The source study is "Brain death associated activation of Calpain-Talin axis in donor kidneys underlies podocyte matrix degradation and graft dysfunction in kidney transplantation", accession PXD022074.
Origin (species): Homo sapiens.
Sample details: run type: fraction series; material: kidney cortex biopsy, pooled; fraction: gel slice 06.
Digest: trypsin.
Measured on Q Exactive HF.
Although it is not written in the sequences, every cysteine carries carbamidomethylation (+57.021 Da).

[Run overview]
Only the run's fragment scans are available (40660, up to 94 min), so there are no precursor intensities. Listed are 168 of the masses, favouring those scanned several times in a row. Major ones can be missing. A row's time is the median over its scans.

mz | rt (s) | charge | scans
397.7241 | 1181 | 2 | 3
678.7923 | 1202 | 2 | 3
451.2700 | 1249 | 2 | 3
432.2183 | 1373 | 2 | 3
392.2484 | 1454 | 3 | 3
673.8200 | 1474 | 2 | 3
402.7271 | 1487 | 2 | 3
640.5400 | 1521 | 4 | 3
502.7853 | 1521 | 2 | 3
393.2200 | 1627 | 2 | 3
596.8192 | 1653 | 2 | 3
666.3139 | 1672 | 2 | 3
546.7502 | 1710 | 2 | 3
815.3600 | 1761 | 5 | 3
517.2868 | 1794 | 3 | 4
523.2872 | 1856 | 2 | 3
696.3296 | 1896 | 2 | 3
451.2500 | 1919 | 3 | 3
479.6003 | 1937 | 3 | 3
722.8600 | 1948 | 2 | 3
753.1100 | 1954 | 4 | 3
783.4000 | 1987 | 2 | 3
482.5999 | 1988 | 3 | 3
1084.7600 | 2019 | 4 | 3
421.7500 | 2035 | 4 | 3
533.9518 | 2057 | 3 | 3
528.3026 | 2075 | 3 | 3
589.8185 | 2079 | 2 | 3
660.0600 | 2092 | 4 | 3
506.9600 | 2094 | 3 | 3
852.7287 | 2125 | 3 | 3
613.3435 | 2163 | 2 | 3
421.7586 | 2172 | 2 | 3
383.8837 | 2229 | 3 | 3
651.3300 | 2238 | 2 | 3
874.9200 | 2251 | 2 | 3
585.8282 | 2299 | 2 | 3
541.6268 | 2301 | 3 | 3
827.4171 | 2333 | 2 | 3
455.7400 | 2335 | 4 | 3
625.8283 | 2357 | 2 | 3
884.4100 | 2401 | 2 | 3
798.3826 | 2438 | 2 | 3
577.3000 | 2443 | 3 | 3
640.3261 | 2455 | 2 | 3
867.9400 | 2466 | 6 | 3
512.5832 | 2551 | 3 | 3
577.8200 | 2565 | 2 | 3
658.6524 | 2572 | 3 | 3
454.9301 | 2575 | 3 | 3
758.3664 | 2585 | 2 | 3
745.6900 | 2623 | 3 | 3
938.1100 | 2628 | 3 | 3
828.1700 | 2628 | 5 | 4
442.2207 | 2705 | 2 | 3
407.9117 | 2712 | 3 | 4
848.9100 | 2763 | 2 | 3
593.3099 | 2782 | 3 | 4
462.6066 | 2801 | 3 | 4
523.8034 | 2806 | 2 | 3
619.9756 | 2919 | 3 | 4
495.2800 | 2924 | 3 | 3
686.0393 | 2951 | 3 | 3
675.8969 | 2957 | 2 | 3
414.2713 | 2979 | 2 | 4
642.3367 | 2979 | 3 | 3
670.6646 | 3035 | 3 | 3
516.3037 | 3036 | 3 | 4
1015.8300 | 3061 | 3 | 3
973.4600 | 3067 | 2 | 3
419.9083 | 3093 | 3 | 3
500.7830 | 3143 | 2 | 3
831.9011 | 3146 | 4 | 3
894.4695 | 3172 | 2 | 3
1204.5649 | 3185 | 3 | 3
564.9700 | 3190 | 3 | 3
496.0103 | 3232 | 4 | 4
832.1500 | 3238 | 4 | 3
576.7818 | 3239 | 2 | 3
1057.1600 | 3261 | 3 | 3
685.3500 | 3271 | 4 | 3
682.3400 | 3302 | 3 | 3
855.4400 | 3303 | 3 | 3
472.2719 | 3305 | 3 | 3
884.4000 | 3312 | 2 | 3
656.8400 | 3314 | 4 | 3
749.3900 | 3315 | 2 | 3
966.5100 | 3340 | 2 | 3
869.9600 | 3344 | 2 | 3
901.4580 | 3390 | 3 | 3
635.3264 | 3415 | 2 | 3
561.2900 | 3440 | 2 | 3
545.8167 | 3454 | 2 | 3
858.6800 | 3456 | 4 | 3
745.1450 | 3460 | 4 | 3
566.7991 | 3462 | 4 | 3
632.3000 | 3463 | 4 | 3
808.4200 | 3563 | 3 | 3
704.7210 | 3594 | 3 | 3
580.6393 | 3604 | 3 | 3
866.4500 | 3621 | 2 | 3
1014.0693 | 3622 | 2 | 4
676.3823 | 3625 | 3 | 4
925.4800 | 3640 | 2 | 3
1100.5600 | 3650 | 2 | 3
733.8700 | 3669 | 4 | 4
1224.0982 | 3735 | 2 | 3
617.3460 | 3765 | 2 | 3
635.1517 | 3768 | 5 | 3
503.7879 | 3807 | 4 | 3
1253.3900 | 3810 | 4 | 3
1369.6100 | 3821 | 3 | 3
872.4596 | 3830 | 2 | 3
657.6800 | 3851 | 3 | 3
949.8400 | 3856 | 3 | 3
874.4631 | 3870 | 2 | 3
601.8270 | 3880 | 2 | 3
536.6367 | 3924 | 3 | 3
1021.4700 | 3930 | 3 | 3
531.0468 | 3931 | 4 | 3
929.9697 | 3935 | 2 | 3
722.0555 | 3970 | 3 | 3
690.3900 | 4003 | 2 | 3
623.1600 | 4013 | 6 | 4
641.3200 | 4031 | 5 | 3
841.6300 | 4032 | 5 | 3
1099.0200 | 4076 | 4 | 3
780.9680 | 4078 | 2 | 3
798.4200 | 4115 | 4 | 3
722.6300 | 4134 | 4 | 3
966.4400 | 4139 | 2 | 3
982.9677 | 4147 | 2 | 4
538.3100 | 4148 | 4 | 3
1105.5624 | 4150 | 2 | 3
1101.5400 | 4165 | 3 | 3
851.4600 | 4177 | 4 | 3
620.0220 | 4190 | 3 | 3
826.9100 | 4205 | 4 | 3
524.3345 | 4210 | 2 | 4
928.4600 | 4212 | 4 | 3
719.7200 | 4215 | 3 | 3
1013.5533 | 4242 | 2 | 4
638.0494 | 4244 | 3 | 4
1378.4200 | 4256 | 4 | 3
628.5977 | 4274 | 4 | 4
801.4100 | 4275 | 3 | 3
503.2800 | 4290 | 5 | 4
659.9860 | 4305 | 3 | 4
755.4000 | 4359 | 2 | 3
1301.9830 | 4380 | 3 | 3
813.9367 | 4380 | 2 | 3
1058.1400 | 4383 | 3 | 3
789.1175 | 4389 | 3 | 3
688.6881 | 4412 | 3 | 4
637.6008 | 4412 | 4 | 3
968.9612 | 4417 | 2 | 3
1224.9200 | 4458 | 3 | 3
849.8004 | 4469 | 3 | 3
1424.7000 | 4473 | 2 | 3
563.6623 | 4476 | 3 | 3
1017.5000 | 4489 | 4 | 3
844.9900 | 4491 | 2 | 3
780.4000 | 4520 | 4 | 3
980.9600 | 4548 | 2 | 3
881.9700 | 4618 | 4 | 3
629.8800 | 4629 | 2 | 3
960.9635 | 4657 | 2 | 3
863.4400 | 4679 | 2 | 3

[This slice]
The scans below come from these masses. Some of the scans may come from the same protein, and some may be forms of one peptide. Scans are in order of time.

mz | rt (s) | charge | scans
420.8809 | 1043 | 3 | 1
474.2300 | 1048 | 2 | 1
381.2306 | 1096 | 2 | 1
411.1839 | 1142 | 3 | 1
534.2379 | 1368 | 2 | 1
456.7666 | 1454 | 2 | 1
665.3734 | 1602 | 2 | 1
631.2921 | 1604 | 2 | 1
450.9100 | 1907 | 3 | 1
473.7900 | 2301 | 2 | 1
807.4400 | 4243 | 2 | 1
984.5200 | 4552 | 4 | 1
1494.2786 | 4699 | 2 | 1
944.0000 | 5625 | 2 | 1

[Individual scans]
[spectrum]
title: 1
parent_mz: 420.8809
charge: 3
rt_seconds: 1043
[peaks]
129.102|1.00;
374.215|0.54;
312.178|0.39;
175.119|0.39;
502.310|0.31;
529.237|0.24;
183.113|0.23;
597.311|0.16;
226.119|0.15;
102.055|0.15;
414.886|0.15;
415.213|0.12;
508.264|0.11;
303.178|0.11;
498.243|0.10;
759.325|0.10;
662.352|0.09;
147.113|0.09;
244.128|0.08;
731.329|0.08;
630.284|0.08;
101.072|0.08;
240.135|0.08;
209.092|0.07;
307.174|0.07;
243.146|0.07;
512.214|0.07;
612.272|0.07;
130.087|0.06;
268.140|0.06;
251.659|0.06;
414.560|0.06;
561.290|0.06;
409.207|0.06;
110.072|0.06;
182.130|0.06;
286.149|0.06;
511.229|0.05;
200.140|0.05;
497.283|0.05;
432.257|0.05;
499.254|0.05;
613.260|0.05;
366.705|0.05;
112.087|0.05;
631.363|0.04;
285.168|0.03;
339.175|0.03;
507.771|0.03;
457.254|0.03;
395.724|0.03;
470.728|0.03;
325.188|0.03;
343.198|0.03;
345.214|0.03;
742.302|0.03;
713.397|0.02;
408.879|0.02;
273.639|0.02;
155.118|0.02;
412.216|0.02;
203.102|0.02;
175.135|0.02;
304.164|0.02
Best candidate: QREDTEKAQR (very strong)
Source protein: Huntingtin-interacting protein 1 (HIP1, O00291)
Explained peaks: 175.119 y1, 303.178 y2, 374.215 y3, 502.310 y4, 251.659 y4(2+), 366.705 y6(2+), 285.168 b2, 529.237 b4, 630.284 b5, 759.325 b6, 286.149 y2-17, 243.146 y4-17(2+), 307.174 y5-18(2+), 268.140 b2-17, 511.229 b4-18, 512.214 b4-17, 612.272 b5-18, 613.260 b5-17, 742.302 b6-17, 470.728 b8-18(2+), 101.072 a1, 731.329 a6, 200.140 internal-KA, 102.055 immonium E, 112.087 immonium R-17

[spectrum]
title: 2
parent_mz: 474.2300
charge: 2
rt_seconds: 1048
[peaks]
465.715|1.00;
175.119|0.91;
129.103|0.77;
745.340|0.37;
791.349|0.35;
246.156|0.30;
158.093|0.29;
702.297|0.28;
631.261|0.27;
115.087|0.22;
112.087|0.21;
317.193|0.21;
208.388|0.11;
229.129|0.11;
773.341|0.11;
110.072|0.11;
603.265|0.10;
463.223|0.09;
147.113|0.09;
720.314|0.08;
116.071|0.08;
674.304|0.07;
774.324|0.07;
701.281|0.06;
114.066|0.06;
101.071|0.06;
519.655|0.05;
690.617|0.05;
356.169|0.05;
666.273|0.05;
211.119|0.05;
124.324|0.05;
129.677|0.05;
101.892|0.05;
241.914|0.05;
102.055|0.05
Best candidate: RANCEAAR (very strong)
Source protein: Vigilin (HDLBP, Q00341)
Explained peaks: 175.119 y1, 246.156 y2, 317.193 y3, 720.314 y6, 791.349 y7, 631.261 b5, 702.297 b6, 773.341 b7, 158.093 y1-17, 229.129 y2-17, 774.324 y7-17, 211.119 b2-17, 603.265 a5, 674.304 a6, 745.340 a7, 465.715 precursor-17(2+), 102.055 immonium E, 112.087 immonium R-17

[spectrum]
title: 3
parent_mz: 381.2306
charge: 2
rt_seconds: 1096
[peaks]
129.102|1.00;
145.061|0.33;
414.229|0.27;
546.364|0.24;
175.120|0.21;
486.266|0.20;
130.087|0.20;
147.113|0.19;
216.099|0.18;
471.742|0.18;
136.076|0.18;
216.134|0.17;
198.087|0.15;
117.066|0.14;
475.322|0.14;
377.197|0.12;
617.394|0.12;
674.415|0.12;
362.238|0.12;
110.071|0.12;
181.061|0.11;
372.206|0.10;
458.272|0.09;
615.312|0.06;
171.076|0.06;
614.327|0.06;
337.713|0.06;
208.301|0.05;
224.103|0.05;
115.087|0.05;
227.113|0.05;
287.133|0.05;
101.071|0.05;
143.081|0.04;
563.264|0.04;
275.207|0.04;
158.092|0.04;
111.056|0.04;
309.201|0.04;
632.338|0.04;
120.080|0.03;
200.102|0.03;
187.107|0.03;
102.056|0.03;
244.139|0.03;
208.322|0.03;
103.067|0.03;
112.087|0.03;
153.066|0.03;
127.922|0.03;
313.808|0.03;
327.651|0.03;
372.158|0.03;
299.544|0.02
Best candidate: SGAALSKK (very strong)
Source protein: Poly [ADP-ribose] polymerase 1 (PARP1, P09874)
Explained peaks: 147.113 y1, 275.207 y2, 362.238 y3, 475.322 y4, 546.364 y5, 617.394 y6, 309.201 y6(2+), 674.415 y7, 337.713 y7(2+), 145.061 b2, 216.099 b3, 287.133 b4, 129.102 y1-18, 130.087 y1-17, 198.087 b3-18, 117.066 a2, 200.102 internal-GAA

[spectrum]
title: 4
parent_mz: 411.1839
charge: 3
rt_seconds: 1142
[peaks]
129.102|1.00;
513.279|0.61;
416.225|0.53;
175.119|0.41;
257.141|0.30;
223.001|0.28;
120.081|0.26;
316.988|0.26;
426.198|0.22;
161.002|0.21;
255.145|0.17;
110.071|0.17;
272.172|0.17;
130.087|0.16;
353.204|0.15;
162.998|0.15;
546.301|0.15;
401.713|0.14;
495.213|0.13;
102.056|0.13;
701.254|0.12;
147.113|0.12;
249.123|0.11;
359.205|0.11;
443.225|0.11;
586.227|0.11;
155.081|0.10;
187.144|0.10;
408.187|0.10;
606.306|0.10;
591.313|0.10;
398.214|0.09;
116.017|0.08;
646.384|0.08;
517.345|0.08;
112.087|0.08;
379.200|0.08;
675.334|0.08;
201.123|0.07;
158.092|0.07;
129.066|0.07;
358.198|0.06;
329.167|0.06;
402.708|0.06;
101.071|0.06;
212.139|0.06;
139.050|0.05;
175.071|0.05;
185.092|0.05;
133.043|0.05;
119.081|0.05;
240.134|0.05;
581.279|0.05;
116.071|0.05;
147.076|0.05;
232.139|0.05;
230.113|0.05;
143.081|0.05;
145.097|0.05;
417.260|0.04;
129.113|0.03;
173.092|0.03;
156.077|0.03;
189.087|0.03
Best candidate: EAKDCDPGSPR (very strong)
Source protein: Vigilin (HDLBP, Q00341)
Explained peaks: 175.119 y1, 272.172 y2, 359.205 y3, 416.225 y4, 513.279 y5, 257.141 y5(2+), 158.092 y1-17, 255.145 y2-17, 398.214 y4-18, 426.198 b4-18, 586.227 b5-18, 701.254 b6-18, 102.056 a1, 173.092 a2, 112.087 immonium R-17, 129.113 immonium R, 133.043 immonium C(cam)

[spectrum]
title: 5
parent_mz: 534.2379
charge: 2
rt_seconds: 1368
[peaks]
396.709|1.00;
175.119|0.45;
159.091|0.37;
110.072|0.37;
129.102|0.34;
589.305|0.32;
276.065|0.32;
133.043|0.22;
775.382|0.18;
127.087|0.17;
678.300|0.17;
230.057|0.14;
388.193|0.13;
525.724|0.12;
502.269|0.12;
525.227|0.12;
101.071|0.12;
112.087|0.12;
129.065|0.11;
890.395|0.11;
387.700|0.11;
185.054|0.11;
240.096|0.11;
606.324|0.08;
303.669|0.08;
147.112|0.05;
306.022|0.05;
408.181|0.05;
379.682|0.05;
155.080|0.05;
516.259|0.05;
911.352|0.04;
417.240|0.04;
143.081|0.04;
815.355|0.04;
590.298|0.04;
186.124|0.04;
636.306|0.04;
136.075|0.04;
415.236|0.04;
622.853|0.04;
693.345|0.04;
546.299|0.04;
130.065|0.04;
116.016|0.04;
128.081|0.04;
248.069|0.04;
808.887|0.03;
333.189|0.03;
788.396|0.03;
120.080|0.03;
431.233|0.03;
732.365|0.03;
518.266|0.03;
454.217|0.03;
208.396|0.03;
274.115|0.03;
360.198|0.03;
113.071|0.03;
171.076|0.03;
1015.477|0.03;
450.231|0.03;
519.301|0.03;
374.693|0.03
Best candidate: CDWSSTRR (very strong)
Source protein: Integrin alpha-V (ITGAV, P06756)
Explained peaks: 175.119 y1, 519.301 y4, 303.669 y5(2+), 396.709 y6(2+), 454.217 y7(2+), 276.065 b2, 415.236 y3-17, 502.269 y4-17, 589.305 y5-17, 775.382 y6-17, 387.700 y6-18(2+), 388.193 y6-17(2+), 133.043 a1, 248.069 a2, 525.227 precursor-18(2+), 525.724 precursor-17(2+), 112.087 immonium R-17, 159.091 immonium W

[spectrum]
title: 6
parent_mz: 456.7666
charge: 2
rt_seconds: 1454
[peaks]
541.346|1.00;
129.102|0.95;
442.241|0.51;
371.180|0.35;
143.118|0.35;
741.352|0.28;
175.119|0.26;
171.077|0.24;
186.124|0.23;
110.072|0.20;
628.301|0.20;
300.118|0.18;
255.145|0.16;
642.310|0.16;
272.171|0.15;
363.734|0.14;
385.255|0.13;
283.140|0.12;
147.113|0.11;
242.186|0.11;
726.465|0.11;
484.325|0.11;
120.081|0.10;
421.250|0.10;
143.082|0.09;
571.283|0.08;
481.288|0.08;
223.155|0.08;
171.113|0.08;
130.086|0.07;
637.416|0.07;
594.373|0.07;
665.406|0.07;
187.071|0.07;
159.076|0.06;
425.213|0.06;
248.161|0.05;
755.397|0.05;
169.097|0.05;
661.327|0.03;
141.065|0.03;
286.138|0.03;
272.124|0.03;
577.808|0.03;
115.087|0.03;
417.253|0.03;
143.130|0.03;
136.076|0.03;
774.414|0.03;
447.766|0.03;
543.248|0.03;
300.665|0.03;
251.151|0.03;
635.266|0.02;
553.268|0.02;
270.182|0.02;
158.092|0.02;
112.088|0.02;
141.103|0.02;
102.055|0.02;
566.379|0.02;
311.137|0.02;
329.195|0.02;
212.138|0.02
Best candidate: ADGKGVLPR (very strong)
Source protein: Integrin alpha-V (ITGAV, P06756)
Explained peaks: 175.119 y1, 272.171 y2, 385.255 y3, 484.325 y4, 541.346 y5, 726.465 y7, 363.734 y7(2+), 421.250 y8(2+), 187.071 b2, 158.092 y1-17, 255.145 y2-17, 159.076 a2, 447.766 precursor-18(2+), 270.182 internal-GVL, 112.088 immonium R-17

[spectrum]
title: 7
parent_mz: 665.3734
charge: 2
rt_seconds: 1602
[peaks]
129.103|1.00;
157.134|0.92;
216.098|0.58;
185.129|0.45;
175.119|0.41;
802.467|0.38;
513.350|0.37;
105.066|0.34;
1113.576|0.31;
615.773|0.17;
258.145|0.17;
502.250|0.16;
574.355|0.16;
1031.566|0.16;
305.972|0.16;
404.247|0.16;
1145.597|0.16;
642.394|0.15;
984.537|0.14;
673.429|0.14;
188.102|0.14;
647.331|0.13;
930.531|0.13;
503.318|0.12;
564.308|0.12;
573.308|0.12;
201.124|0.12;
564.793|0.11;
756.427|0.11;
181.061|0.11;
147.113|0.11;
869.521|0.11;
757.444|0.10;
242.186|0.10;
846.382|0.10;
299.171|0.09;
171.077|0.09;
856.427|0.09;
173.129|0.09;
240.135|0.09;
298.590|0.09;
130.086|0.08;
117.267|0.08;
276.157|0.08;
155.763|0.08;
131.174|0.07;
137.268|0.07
Best candidate: AINTQEVAVKEK (very strong)
Source protein: Huntingtin-interacting protein 1 (HIP1, O00291)
Explained peaks: 147.113 y1, 276.157 y2, 404.247 y3, 503.318 y4, 574.355 y5, 673.429 y6, 802.467 y7, 930.531 y8, 1031.566 y9, 1145.597 y10, 573.308 y10(2+), 185.129 b2, 299.171 b3, 129.103 y1-18, 130.086 y1-17, 258.145 y2-18, 564.308 y10-18(2+), 564.793 y10-17(2+), 157.134 a2

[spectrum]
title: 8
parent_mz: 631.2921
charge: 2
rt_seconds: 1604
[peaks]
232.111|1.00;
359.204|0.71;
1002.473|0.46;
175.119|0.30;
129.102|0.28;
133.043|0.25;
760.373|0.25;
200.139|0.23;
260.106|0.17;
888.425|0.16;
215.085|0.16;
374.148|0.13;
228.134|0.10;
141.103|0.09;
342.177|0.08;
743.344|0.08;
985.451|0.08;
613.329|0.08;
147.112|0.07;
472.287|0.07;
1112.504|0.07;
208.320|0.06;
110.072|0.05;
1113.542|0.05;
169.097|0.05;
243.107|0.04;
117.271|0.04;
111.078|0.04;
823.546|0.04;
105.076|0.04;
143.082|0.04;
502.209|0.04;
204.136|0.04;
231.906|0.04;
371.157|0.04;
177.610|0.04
Best candidate: CVNQQCIPSR (very strong)
Source protein: Low-density lipoprotein receptor-related protein 2 (LRP2, P98164)
Explained peaks: 175.119 y1, 359.204 y3, 472.287 y4, 760.373 y6, 888.425 y7, 1002.473 y8, 260.106 b2, 374.148 b3, 502.209 b4, 342.177 y3-17, 743.344 y6-17, 985.451 y8-17, 133.043 a1, 232.111 a2, 243.107 internal-NQ

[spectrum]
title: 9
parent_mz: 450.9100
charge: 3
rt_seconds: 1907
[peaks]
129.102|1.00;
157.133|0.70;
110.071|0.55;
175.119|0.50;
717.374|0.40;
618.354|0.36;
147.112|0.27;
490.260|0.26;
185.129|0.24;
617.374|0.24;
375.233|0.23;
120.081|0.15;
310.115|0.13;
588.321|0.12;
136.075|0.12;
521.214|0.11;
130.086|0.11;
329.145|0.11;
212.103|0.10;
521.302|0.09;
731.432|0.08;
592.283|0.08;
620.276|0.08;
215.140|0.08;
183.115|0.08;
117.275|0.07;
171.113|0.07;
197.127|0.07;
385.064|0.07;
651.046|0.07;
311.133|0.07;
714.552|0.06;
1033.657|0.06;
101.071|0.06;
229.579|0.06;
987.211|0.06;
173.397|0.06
Best candidate: DGHPNVLKDSLR (very strong)
Source protein: Huntingtin-interacting protein 1 (HIP1, O00291)
Explained peaks: 175.119 y1, 375.233 y3, 490.260 y4, 618.354 y5, 731.432 y6, 521.302 y9(2+), 310.115 b3, 521.214 b5, 620.276 b6, 592.283 a6, 110.071 immonium H

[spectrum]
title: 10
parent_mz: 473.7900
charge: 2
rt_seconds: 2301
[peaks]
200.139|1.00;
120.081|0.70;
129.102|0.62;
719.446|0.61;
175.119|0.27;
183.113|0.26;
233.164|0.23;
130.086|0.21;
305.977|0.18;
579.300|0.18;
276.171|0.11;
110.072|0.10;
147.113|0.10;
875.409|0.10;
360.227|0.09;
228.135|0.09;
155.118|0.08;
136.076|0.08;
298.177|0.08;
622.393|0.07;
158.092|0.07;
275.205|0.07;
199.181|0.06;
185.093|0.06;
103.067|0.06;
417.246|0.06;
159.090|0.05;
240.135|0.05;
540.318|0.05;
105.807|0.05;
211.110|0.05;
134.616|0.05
Best candidate: NLPSLFKK (moderate)
Source protein: Exportin-5 (XPO5, Q9HAV4), if the peptide is right
Explained peaks: 147.113 y1, 275.205 y2, 622.393 y5, 719.446 y6, 360.227 y6(2+), 228.135 b2, 129.102 y1-18, 130.086 y1-17, 211.110 b2-17, 200.139 a2, 185.093 internal-PS, 276.171 internal-FK, 298.177 internal-LPS, 120.081 immonium F

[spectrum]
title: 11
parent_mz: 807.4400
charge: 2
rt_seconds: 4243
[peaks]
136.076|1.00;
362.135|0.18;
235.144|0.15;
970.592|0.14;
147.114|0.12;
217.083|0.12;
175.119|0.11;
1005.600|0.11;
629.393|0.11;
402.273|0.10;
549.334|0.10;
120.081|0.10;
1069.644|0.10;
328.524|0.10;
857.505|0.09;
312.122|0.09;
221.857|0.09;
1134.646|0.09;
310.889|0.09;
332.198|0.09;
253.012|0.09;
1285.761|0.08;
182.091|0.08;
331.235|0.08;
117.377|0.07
Best candidate: QAEESVLIDILEVR (strong)
Source protein: VPS10 domain-containing receptor SorCS2 (SORCS2, Q96PQ0)
Explained peaks: 175.119 y1, 629.393 y5, 857.505 y7, 970.592 y8, 1069.644 y9, 1285.761 y11, 182.091 b2-18, 312.122 b3-17
Apparently also in the isolation window: ESYVETELIFALAK/2 at m/z 806.93, with 147.114 y1, 217.083 b2, 331.235 y3, 402.273 y4, 549.334 y5, 1005.600 y9

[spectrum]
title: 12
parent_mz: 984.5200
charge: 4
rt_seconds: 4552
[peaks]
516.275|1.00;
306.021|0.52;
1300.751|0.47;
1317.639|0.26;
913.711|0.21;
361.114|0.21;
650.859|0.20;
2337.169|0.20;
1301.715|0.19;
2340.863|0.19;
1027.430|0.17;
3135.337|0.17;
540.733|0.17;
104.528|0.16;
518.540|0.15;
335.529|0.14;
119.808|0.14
Best candidate: EACITVAHLSTVLGNKFDHGAEAIVPTLFN[+0.9840]LVPNSAK (very weak); EACITVAHLSTVLGNKFDHGAEAIVPTLFNLVPNSAK at M+1 (very weak); EACITVAHLSTVLGN[+0.9840]KFDHGAEAIVPTLFNLVPNSAK (very weak)
The extra dalton could be deamidation or an isotope peak.
Source protein: CLIP-associating protein 2 (CLASP2, O75122), if the peptide is right
Explained peaks, taking the likeliest candidate: 516.275 y5, 1301.715 y12, 361.114 b3

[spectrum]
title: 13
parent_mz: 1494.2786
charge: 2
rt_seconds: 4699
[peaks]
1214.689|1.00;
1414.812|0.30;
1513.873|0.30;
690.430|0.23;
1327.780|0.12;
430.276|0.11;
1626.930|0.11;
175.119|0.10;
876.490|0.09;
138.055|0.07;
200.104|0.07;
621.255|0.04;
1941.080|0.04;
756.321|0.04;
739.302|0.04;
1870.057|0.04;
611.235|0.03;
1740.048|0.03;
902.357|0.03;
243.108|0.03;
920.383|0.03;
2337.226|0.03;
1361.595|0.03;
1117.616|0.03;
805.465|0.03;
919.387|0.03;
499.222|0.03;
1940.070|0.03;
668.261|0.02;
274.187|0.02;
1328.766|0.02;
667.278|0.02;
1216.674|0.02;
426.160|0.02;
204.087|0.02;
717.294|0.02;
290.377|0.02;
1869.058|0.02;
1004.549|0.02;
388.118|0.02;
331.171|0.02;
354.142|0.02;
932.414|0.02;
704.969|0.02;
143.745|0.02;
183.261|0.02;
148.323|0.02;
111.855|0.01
Best candidate: AQNQGEGAYEAELIVSIPLQADFIGVVR (very strong)
Source protein: Integrin alpha-V (ITGAV, P06756)
Explained peaks: 175.119 y1, 274.187 y2, 430.276 y4, 690.430 y6, 805.465 y7, 876.490 y8, 1004.549 y9, 1117.616 y10, 1214.689 y11, 1327.780 y12, 1414.812 y13, 1513.873 y14, 1626.930 y15, 1740.048 y16, 1869.058 y17, 200.104 b2, 499.222 b5, 756.321 b8, 919.387 b9, 1361.595 b13, 611.235 b6-17, 667.278 b7-18, 668.261 b7-17, 739.302 b8-17, 902.357 b9-17, 243.108 internal-QN, 1870.057 y17 13C

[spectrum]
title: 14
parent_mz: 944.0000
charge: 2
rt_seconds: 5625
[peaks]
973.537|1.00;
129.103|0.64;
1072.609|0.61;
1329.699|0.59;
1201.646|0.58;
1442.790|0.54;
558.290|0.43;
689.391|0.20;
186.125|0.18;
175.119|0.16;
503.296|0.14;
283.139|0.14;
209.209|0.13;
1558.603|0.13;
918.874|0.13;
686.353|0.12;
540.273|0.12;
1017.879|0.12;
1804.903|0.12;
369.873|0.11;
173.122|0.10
Best candidate: GSDGKLQEVGQVSVSLQR (strong)
Source protein: Integrin alpha-V (ITGAV, P06756)
Explained peaks: 175.119 y1, 503.296 y4, 689.391 y6, 973.537 y9, 1072.609 y10, 1201.646 y11, 1329.699 y12, 1442.790 y13, 558.290 b6, 686.353 b7, 540.273 b6-18, 186.125 internal-GK

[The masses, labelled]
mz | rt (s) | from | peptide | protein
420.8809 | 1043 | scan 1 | QREDTEKAQR | HIP1
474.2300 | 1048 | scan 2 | RANCEAAR | HDLBP
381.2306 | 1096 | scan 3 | SGAALSKK | PARP1
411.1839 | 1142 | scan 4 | EAKDCDPGSPR | HDLBP
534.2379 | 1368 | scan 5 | CDWSSTRR | ITGAV
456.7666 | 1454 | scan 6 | ADGKGVLPR | ITGAV
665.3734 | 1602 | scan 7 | AINTQEVAVKEK | HIP1
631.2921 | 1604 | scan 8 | CVNQQCIPSR | LRP2
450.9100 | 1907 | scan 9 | DGHPNVLKDSLR | HIP1
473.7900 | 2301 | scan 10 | NLPSLFKK (uncertain) | XPO5, if the peptide is right
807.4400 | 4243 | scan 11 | QAEESVLIDILEVR | SORCS2
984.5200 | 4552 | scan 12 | EACITVAHLSTVLGNKFDHGAEAIVPTLFN[+0.9840]LVPNSAK (only a guess) | CLASP2, if the peptide is right
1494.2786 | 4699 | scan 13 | AQNQGEGAYEAELIVSIPLQADFIGVVR | ITGAV
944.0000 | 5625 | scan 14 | GSDGKLQEVGQVSVSLQR | ITGAV

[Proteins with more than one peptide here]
- Scans 1, 7 and 9: 3 peptides of Huntingtin-interacting protein 1 (HIP1, O00291). These scans cover residues 47-58, 105-116 and 443-452 of its 1037 residues.
- Scans 2 and 4: 2 peptides of Vigilin (HDLBP, Q00341). These scans cover residues 633-640 and 936-946 of its 1268 residues.
- Scans 5, 6, 13 and 14: 4 peptides of Integrin alpha-V (ITGAV, P06756). These scans cover residues 89-96, 334-351, 511-519 and 661-688 of its 1048 residues.